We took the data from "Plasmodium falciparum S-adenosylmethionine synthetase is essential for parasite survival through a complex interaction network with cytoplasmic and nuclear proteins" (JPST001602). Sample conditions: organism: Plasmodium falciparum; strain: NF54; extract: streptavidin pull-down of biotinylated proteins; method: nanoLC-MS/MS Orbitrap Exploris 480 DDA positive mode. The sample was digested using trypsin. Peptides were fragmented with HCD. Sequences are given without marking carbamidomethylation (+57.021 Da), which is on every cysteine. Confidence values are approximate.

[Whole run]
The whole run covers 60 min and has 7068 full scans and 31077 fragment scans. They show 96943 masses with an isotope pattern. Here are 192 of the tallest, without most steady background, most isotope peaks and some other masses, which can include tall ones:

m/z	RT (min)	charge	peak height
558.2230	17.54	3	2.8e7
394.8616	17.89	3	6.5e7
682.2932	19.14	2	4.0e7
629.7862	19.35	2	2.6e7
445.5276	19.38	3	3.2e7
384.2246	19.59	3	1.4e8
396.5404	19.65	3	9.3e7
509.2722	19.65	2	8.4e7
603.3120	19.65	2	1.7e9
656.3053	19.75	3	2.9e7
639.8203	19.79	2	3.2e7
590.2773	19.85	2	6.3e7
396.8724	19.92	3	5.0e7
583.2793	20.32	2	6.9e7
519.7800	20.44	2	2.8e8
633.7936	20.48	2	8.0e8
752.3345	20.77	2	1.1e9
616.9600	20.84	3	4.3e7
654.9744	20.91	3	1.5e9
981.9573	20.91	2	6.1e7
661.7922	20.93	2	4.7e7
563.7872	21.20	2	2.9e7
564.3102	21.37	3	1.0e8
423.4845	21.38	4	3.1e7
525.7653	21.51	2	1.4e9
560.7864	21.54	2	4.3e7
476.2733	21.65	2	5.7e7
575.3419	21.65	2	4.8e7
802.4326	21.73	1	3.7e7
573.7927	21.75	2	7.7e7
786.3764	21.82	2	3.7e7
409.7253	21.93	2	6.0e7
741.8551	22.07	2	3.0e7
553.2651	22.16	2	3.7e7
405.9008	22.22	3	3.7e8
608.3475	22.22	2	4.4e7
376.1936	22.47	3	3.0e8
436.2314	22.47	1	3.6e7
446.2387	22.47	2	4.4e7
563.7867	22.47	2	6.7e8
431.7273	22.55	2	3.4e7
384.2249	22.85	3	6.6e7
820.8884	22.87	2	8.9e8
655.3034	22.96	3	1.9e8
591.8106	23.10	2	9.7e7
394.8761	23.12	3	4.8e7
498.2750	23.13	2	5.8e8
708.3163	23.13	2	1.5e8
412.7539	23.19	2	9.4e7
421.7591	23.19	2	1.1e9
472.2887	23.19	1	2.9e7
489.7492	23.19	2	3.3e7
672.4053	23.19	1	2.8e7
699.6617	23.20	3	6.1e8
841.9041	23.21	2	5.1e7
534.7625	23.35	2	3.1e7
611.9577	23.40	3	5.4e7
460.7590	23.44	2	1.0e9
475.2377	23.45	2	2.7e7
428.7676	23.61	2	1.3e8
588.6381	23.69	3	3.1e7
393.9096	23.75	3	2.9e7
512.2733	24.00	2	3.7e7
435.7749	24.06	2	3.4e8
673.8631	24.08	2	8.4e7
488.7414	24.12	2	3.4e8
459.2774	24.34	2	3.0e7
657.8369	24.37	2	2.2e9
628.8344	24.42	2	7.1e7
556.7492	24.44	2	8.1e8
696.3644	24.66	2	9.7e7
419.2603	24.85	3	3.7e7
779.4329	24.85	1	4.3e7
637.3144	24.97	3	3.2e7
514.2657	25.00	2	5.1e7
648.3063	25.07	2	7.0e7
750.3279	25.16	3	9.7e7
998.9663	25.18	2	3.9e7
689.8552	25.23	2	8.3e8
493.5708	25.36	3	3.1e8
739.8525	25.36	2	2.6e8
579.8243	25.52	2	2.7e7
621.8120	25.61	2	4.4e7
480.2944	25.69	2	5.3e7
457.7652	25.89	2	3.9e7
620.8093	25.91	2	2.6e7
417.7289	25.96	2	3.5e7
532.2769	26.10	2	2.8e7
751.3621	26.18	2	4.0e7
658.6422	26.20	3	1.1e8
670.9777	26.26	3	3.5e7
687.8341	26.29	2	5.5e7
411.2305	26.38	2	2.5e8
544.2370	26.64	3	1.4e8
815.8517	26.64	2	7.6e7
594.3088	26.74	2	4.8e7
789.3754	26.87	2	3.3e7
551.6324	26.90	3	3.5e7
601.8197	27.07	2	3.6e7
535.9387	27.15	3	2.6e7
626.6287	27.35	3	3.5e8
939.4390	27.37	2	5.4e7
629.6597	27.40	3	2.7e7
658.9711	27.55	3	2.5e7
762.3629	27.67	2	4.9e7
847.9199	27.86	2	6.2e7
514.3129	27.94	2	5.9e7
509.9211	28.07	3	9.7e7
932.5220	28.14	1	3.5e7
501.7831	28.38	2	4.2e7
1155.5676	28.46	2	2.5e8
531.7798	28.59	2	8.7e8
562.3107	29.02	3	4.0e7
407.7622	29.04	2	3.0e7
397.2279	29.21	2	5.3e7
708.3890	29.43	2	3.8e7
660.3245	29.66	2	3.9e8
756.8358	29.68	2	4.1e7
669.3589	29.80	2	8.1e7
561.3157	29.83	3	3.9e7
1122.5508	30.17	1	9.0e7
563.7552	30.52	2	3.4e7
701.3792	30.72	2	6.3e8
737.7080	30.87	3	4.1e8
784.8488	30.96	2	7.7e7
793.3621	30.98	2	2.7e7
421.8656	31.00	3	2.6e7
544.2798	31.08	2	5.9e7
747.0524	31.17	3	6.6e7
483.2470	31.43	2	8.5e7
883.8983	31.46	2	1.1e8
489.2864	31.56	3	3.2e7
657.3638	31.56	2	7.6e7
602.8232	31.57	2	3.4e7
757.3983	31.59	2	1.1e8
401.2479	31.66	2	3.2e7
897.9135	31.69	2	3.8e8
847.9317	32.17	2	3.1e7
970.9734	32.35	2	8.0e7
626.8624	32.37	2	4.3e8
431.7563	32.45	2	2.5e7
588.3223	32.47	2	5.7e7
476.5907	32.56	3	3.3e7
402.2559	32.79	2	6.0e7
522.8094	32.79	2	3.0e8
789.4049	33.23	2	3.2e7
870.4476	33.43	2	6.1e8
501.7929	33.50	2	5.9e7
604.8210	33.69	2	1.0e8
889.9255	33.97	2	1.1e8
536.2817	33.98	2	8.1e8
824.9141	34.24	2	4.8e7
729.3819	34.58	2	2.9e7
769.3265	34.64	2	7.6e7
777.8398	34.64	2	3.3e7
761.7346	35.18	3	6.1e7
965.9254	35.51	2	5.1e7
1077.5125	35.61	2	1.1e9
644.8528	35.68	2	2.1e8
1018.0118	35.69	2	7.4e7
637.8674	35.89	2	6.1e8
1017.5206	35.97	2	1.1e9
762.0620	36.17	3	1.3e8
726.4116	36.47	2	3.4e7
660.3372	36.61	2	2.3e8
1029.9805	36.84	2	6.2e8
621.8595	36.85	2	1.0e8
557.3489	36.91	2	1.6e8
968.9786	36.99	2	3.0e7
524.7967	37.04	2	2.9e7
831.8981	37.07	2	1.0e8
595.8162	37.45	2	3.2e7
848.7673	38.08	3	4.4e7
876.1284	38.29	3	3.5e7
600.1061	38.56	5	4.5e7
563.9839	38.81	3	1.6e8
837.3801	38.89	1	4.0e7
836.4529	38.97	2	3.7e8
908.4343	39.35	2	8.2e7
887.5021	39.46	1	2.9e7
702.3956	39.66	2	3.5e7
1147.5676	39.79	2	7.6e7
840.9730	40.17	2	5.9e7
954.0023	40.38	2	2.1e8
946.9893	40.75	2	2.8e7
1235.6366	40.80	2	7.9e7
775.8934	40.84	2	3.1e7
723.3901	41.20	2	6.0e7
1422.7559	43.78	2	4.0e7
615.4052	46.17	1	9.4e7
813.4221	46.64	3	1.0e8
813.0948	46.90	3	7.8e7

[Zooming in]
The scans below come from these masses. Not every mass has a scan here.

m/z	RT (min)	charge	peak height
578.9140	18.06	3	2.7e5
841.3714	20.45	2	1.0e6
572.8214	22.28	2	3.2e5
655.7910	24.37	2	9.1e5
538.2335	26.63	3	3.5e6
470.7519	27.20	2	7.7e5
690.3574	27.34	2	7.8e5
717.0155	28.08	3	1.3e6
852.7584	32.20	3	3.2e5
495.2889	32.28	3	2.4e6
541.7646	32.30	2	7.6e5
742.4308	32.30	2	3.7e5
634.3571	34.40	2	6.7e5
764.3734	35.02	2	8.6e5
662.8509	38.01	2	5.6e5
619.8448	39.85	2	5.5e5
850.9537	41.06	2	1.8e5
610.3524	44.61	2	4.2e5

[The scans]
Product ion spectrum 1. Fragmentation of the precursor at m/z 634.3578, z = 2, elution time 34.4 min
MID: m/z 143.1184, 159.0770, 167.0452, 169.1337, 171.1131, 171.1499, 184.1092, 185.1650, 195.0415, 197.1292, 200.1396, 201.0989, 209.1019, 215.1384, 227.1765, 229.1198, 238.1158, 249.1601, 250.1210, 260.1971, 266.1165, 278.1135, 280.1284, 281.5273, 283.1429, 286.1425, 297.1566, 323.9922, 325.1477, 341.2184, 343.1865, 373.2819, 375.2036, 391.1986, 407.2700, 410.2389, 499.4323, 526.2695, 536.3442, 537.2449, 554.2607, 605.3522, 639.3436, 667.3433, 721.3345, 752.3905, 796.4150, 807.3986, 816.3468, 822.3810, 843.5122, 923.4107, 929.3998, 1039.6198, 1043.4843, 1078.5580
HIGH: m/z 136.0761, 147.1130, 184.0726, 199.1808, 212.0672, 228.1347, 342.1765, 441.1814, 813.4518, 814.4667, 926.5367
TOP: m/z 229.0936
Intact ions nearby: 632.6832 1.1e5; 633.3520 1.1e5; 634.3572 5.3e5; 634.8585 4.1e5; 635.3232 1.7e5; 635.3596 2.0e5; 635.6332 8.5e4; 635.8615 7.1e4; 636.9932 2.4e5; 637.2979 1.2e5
Explained peaks: 136.08 = Imm-Y, 147.11 = y1, 201.10 = a2, 212.07 = b2-NH3, 229.09 = b2, 260.20 = y2, 325.15 = b3-NH3, 341.22 = internal NLI, 342.18 = b3, 373.28 = y3, 391.20 = internal INY, 536.34 = y4, 554.26 = internal INYY, 813.45 = y6, 926.54 = y7, 1039.62 = y8
Best match: NNLINYYLIK - 99%

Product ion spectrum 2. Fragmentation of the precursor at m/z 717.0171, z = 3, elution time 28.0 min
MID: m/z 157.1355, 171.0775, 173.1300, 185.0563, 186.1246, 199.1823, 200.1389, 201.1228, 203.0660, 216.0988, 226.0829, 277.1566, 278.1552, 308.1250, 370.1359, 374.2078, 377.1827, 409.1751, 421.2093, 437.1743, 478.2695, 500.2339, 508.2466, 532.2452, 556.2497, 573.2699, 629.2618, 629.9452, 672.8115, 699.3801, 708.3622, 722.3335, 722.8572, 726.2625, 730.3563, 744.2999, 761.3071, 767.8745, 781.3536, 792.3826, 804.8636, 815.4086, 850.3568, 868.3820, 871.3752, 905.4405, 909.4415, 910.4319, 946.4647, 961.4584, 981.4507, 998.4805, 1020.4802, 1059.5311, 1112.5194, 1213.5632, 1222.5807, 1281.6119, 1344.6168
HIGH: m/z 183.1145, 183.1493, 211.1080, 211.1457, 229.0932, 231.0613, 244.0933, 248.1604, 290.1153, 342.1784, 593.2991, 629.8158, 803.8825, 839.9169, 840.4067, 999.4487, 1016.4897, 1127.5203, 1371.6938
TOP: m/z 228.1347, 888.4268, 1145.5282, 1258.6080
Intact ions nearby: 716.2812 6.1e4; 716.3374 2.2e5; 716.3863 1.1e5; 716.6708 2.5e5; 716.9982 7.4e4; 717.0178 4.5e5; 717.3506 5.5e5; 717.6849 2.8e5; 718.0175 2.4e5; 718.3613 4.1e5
Explained peaks: 173.13 = internal SL-CO, 183.11 = internal SL-H2O, 185.06 = internal DS-H2O, 200.14 = a2, 201.12 = internal SL, 203.07 = internal DS, 211.11 = b2-NH3, 216.10 = internal NE-CO, 226.08 = internal NE-H2O, 228.13 = b2, 229.09 = internal NN, 244.09 = internal NE, 277.16 = internal YI, 278.16 = y2, 290.12 = internal GSY-H2O, 308.13 = internal GSY, 342.18 = b3, 374.21 = y3-NH3, 421.21 = internal GSYI, 478.27 = y4, 500.23 = y9-NH3^2+, 573.27 = y10^2+, 593.30 = y5, 629.82 = y11^2+, 730.36 = y6, 761.31 = b7-NH3, 767.87 = y13^2+, 839.92 = y15^2+, 871.38 = b16-NH3^2+, 888.43 = y8, 961.46 = y17^2+, 998.48 = y9-H2O, 999.45 = y9-NH3, 1016.49 = y9, 1127.52 = y10-H2O, 1145.53 = y10, 1258.61 = y11, 1371.69 = y12
Best match: INNEGSYIIEQGTHDSLMK - 99%

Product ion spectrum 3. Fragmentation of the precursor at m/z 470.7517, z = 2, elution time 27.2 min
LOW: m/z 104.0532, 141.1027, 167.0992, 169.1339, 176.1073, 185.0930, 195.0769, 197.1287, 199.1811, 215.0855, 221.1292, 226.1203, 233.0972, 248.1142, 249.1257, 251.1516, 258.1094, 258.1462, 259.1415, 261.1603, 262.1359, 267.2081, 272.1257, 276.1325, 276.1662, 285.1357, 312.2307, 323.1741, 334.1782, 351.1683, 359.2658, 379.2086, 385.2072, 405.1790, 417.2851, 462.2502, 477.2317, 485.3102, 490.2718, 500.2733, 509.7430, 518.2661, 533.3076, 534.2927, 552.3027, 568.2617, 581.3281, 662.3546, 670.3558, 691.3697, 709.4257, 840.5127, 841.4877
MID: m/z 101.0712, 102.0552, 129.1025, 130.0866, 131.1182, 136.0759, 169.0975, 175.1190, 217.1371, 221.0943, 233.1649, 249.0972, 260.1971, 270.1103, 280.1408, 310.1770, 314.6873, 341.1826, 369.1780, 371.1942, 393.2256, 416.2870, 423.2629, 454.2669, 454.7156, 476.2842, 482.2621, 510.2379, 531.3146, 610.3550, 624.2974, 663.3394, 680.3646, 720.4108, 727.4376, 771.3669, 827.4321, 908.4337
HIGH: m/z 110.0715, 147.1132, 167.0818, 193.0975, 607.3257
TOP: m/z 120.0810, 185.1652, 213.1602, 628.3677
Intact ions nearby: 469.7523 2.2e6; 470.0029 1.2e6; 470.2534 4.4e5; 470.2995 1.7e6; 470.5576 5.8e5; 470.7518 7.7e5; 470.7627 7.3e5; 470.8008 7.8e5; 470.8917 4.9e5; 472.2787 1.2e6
Explained peaks: 104.05 = Imm-M, 136.08 = Imm-Y, 175.12 = y1, 193.10 = a2, 221.09 = b2, 259.14 = y2-NH3, 276.17 = y2, 334.18 = b3, 476.28 = y4, 607.33 = y5, 720.41 = y6
Best match: GYLMSITR - 90%
Apparently also in the isolation window: EMLQHFFSNEK/3 at m/z 470.56, with 147.11 = y1, 477.23 = y4, 624.30 = y5, 771.37 = y6, 908.43 = y7

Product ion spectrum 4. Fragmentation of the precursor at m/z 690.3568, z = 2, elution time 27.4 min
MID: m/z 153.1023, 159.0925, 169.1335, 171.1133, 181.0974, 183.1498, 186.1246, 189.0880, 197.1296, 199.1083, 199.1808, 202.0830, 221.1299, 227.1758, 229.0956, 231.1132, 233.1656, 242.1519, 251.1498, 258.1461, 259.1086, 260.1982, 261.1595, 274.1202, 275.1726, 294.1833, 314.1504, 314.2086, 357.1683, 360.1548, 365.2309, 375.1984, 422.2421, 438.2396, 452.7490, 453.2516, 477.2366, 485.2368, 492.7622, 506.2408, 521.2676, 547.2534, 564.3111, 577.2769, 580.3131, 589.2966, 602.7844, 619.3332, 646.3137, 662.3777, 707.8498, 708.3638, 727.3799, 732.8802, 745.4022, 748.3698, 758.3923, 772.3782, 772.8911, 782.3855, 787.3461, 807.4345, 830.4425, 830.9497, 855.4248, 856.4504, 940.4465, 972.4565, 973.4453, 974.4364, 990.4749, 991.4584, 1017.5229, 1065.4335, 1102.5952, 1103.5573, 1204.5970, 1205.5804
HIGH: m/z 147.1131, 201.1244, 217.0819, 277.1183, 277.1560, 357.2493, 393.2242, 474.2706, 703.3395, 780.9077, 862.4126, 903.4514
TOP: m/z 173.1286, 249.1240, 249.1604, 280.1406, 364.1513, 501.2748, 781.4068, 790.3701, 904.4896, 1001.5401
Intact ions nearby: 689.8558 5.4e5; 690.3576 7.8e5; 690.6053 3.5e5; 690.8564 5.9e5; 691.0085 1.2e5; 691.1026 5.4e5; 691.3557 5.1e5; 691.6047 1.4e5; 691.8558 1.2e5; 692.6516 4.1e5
Explained peaks: 147.11 = y1, 249.16 = a2, 261.16 = y2, 277.16 = b2, 375.20 = y3, 485.24 = internal IQNE, 501.27 = b4-NH3, 506.24 = y4, 619.33 = y5, 748.37 = y6, 856.45 = b7-H2O, 862.41 = y7, 972.46 = y8-H2O, 973.45 = y8-NH3, 990.47 = y8, 1103.56 = y9
Best match: YLIQNEIMNNK - 99%

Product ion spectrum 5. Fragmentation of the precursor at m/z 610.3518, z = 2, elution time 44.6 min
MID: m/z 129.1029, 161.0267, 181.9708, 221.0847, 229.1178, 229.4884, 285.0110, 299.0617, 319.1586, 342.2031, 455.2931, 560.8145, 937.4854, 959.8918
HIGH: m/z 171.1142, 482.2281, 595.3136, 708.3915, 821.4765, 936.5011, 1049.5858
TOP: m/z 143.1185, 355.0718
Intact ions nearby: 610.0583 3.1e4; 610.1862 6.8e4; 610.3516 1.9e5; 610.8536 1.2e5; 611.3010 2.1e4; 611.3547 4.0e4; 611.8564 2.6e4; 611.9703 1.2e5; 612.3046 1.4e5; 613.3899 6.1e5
Explained peaks: 129.10 = y1-H2O, 143.12 = a2, 171.11 = b2, 229.12 = internal LD, 319.16 = y3, 342.20 = internal LLD, 482.23 = y4, 595.31 = y5, 708.39 = y6, 821.48 = y7, 936.50 = y8, 1049.59 = y9
Best match: GLLDLLIYGDK - 99%

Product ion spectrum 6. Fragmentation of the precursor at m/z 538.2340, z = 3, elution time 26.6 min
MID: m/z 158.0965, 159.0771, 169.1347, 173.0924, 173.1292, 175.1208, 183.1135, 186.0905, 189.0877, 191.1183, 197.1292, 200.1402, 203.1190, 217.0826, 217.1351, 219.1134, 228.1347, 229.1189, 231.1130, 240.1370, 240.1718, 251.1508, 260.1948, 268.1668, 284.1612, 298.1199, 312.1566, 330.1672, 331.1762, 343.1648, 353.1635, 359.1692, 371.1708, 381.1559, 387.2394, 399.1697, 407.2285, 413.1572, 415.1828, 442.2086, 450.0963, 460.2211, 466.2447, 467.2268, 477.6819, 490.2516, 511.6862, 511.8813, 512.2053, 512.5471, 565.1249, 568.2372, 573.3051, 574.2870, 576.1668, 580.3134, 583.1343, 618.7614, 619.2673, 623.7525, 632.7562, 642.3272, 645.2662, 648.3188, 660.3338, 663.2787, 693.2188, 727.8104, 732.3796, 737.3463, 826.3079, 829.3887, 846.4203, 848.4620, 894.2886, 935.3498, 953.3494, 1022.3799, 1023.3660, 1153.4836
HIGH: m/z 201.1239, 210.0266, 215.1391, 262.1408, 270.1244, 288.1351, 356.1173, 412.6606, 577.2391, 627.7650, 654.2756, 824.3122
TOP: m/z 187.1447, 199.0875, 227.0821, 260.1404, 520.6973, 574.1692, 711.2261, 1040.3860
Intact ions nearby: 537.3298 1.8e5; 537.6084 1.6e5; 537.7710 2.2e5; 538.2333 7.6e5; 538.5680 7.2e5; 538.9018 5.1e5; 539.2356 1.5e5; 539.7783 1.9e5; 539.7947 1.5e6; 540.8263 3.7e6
Explained peaks: no ion series assigned
Best match: unidentified

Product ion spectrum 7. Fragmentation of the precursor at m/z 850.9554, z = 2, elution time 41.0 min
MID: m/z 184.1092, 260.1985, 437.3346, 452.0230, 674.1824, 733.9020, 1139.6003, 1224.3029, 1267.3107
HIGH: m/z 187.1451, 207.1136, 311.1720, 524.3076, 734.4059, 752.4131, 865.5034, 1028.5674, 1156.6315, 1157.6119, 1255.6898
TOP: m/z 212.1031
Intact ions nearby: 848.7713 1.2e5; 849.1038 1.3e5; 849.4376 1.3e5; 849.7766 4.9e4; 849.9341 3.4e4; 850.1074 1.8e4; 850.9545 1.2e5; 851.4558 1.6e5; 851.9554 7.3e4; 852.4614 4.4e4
Explained peaks: 184.11 = internal PN-CO, 207.11 = a2, 212.10 = internal PN, 260.20 = y2, 311.17 = internal PNV, 524.31 = y4, 733.90 = y12^2+, 734.41 = y6-H2O, 752.41 = y6, 865.50 = y7, 1028.57 = y8, 1139.60 = y9-NH3, 1156.63 = y9, 1255.69 = y10
Best match: YAPNVQYLLDTYIK - 99%

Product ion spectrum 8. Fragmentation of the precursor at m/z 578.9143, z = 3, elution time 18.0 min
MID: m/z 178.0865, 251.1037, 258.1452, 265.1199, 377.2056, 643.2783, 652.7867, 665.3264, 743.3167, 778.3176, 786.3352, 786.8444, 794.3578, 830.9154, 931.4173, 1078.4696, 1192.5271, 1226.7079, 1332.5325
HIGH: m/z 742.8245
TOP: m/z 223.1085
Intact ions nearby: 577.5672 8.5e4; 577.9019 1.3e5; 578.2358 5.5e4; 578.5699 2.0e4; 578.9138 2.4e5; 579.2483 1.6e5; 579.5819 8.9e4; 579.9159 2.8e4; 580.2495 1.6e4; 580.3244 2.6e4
Explained peaks: 223.11 = a2, 251.10 = b2, 258.15 = y2-H2O, 377.21 = y3, 742.82 = y12^2+, 786.34 = y13^2+, 794.36 = y7, 931.42 = y8, 1192.53 = y10
Best match: YSYENFHENSSTEK - 99%

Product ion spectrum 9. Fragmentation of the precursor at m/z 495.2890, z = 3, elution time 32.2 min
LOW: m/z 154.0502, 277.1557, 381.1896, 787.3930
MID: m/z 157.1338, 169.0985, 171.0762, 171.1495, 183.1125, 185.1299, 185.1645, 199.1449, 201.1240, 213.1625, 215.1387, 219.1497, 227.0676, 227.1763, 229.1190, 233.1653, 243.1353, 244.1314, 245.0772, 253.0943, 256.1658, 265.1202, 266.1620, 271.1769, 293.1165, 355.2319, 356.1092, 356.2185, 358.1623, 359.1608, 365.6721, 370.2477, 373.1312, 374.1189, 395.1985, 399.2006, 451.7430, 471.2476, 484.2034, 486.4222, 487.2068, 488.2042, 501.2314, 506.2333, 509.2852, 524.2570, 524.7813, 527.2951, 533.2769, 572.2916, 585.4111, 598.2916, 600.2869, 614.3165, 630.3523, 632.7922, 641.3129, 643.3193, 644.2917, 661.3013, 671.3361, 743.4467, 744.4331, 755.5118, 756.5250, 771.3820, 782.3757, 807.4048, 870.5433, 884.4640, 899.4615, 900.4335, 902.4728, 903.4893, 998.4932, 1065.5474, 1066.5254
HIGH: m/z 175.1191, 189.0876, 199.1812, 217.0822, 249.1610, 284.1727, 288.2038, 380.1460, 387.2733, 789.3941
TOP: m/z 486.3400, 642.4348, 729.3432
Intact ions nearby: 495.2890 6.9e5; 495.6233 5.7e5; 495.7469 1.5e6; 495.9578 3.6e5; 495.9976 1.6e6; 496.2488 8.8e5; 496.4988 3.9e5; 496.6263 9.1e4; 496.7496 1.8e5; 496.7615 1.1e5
Explained peaks: 175.12 = y1, 244.13 = b2, 256.17 = internal GVV, 271.18 = y2-NH3, 288.20 = y2, 370.25 = y3-NH3, 387.27 = y3, 484.20 = b4-NH3, 486.34 = y4, 501.23 = b4, 585.41 = y5, 614.32 = b5, 642.43 = y6, 729.34 = b6, 755.51 = y7, 870.54 = y8
Best match: KDEQIDIGVVVIR - 99%
Apparently also in the isolation window: LLEDEVSEYIFDKDHK/4 at m/z 495.75, with 227.18 = b2, 284.17 = y2, 356.22 = b3, 399.20 = y3, 471.25 = b4, 527.30 = y4, 600.29 = b5, 789.39 = y6, 902.47 = y7

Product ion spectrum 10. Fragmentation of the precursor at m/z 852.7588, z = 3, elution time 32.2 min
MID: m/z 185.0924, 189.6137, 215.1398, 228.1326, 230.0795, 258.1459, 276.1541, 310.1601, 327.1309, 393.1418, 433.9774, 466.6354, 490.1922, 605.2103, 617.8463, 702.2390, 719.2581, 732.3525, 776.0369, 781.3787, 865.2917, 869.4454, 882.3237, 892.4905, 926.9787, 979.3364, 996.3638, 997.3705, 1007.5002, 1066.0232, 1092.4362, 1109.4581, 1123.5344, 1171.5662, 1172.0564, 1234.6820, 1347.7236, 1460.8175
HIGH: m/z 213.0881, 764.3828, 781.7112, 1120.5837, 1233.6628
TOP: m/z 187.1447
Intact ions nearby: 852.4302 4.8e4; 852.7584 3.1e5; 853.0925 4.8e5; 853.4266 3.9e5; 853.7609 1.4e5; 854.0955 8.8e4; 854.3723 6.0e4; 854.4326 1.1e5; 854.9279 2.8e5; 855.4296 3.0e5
Explained peaks: 185.09 = internal PD-CO, 187.14 = a2, 213.09 = internal PD, 215.14 = b2, 228.13 = internal NI, 230.08 = internal DN, 258.15 = y2-H2O, 276.15 = y2, 327.13 = internal PDN, 393.14 = internal DNY, 490.19 = internal PDNY, 719.26 = internal PDNYDN, 764.38 = y6, 781.38 = y19^3+, 869.45 = y14^2+, 892.49 = y7, 926.98 = y15^2+, 1007.50 = y8, 1120.58 = y9, 1171.57 = y19^2+, 1233.66 = y10, 1460.82 = y12
Best match: TLPDNYDNYNILIDKPEYVEK - 99%

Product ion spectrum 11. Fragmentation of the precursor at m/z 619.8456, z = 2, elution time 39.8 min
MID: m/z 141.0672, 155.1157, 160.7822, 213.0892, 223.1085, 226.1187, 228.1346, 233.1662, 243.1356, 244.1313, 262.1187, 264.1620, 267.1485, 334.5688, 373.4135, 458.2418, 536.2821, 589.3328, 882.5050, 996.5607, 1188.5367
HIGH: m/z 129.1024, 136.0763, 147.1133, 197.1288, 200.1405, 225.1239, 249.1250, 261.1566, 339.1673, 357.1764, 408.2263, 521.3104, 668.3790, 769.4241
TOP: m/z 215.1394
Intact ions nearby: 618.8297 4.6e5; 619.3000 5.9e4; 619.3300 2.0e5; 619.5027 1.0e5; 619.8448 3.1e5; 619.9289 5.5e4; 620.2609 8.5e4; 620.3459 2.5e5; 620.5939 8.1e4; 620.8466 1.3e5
Explained peaks: 129.10 = y1-H2O, 147.11 = y1, 200.14 = internal LN-CO, 215.14 = a2, 225.12 = b2-H2O, 228.13 = internal LN, 243.14 = b2, 244.13 = y2-NH3, 249.13 = internal TF, 261.16 = y2, 262.12 = internal FN, 339.17 = b3-H2O, 357.18 = b3, 408.23 = y3, 521.31 = y4, 668.38 = y5, 769.42 = y6, 882.51 = y7, 996.56 = y8
Best match: ELNITFIFNK - 99%

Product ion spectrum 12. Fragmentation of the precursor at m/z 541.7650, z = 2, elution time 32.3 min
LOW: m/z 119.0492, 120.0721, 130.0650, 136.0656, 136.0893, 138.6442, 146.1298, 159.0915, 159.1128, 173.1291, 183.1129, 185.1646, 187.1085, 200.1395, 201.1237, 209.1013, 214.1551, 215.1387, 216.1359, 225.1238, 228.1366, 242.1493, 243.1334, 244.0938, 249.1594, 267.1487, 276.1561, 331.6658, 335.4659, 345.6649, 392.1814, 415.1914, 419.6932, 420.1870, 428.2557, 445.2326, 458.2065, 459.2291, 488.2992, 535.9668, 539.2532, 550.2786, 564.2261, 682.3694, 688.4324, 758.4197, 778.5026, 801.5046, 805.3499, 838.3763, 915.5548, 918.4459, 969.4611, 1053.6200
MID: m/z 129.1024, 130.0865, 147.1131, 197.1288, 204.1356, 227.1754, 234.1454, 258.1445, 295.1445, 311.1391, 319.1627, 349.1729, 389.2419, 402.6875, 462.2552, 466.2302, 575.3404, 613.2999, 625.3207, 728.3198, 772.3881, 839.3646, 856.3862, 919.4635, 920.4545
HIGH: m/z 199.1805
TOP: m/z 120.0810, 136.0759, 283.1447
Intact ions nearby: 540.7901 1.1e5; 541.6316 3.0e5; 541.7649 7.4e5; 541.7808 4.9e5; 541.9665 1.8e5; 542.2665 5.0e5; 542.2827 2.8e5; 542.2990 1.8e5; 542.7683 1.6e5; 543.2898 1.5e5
Explained peaks: 120.08 = Imm-F, 129.10 = y1-H2O, 130.09 = y1-NH3, 136.08 = Imm-Y, 147.11 = y1, 216.14 = y2-H2O, 234.15 = y2, 267.15 = internal FF-CO, 283.14 = a2, 295.14 = internal FF, 311.14 = b2, 349.17 = y3, 392.18 = internal YID, 445.23 = y4-NH3, 458.21 = b3, 462.26 = y4, 539.25 = internal FYID, 625.32 = y5, 772.39 = y6, 919.46 = y7
Best match: YFFYIDSK - 99%
Apparently also in the isolation window: QLEEAHNLISVLEK/3 at m/z 541.63, with 242.15 = b2, 276.16 = y2, 389.24 = y3, 575.34 = y5, 801.50 = y7, 915.55 = y8

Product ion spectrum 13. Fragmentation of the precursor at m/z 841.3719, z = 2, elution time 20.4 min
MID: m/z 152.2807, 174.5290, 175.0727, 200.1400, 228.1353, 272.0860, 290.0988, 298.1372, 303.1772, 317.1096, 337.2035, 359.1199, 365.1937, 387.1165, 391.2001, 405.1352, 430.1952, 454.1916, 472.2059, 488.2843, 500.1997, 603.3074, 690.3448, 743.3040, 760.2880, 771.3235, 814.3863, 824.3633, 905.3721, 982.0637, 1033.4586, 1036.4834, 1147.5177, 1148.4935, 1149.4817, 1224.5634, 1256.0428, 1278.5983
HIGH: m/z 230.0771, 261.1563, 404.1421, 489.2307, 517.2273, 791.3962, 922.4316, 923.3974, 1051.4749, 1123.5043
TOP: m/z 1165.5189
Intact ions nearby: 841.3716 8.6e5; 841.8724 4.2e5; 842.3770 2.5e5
Explained peaks: 175.07 = b2, 200.14 = internal NI-CO, 228.14 = internal NI, 230.08 = internal DN, 261.16 = y2, 272.09 = b3-H2O, 290.10 = b3, 317.11 = internal SDN, 387.12 = b4-NH3, 404.14 = b4, 430.20 = internal SDNI, 488.28 = y4, 489.23 = a5, 500.20 = b5-NH3, 517.23 = b5, 603.31 = y5, 690.34 = y6, 791.40 = y7, 922.43 = y8, 1033.46 = y9-H2O, 1051.47 = y9, 1147.52 = y10-H2O, 1148.49 = y10-NH3, 1165.52 = y10, 1278.60 = y11
Best match: SSDNINEMTSDNINK - 99%

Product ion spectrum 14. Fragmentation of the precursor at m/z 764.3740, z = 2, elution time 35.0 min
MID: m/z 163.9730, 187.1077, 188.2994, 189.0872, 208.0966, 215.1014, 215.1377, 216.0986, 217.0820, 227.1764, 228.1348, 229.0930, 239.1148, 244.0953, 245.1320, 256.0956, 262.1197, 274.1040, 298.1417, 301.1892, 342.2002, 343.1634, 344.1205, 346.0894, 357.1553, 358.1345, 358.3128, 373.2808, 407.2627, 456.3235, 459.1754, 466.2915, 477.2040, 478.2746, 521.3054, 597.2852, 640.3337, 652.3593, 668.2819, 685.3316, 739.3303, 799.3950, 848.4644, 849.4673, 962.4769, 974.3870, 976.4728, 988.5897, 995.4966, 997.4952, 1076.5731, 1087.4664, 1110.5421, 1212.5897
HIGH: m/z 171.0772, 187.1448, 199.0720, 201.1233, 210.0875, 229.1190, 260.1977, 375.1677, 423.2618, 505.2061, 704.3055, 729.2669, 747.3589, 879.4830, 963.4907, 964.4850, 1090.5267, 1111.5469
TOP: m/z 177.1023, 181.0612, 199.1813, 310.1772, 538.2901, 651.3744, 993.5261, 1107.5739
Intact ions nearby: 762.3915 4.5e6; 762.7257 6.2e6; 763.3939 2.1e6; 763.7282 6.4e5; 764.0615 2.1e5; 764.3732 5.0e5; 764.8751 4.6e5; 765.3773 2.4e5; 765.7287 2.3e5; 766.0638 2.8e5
Explained peaks: 189.09 = a2, 199.07 = b2-H2O, 217.08 = b2, 256.10 = b3-H2O, 274.10 = b3, 310.18 = y2, 343.16 = internal NDL, 344.12 = internal NND, 423.26 = y3, 538.29 = y4, 651.37 = y5, 879.48 = y7, 993.53 = y8, 1087.47 = b10-H2O, 1107.57 = y9
Best match: ESGFNNDLLDLYK - 99%

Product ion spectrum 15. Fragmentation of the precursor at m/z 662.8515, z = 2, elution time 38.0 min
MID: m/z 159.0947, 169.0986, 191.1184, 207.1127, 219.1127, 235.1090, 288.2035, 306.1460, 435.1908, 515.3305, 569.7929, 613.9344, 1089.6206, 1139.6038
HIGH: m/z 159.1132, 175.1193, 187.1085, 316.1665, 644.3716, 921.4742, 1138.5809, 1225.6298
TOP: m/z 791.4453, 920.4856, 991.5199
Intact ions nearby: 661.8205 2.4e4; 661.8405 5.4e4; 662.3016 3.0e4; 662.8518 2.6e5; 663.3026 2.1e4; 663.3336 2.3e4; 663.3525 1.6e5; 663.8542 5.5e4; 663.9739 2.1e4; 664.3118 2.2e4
Explained peaks: 159.11 = a2, 169.10 = b2-H2O, 175.12 = y1, 187.11 = b2, 191.12 = internal FA-CO, 207.11 = internal SF-CO, 219.11 = internal FA, 235.11 = internal SF, 288.20 = y2, 306.15 = internal SFA, 316.17 = b3-H2O, 435.19 = internal SFAE, 515.33 = y4, 569.79 = y9^2+, 644.37 = y5, 791.45 = y6, 920.49 = y7, 991.52 = y8, 1138.58 = y9, 1225.63 = y10
Best match: VSFAEFEQVLR - 99%

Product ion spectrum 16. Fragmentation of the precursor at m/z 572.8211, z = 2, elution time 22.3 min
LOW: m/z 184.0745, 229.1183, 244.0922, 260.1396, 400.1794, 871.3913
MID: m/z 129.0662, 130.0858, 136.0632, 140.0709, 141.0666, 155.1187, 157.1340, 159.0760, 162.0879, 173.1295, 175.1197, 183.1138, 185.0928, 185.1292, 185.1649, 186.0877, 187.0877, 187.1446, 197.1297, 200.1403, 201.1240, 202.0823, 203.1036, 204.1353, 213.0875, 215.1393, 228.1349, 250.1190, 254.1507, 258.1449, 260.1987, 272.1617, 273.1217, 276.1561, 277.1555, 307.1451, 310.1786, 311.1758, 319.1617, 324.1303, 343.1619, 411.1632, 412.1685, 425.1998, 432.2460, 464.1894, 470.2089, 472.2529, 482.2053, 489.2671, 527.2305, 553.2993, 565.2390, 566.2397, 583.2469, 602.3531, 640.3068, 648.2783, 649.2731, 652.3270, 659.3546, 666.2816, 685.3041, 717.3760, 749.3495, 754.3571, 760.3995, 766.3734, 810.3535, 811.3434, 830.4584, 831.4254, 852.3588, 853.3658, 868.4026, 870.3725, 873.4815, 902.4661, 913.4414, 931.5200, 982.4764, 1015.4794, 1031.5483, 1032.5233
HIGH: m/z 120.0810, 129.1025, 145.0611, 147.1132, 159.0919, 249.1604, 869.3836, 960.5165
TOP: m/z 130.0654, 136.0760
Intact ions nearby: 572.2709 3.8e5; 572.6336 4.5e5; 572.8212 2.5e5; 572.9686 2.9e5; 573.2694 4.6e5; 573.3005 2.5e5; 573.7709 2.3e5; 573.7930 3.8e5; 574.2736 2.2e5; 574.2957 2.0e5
Explained peaks: 157.13 = a2, 175.12 = y1, 185.13 = b2, 254.15 = b3-H2O, 272.16 = b3, 472.25 = y8-NH3^2+, 659.35 = y5, 760.40 = y6, 873.48 = y7, 960.52 = y8, 1031.55 = y9
Best match: IASLTQNEIR - 90%

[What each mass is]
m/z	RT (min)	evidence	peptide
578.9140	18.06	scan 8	YSYENFHENSSTEK
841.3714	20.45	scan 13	SSDNINEMTSDNINK
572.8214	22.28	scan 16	IASLTQNEIR
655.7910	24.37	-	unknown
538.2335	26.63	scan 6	unknown
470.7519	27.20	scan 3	GYLMSITR
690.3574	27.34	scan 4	YLIQNEIMNNK
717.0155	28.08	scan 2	INNEGSYIIEQGTHDSLMK
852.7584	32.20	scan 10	TLPDNYDNYNILIDKPEYVEK
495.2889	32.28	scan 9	KDEQIDIGVVVIR
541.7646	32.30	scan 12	YFFYIDSK
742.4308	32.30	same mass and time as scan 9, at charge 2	KDEQIDIGVVVIR
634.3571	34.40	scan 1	NNLINYYLIK
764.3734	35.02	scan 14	ESGFNNDLLDLYK
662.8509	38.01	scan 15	VSFAEFEQVLR
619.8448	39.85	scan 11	ELNITFIFNK
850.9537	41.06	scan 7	YAPNVQYLLDTYIK
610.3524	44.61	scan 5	GLLDLLIYGDK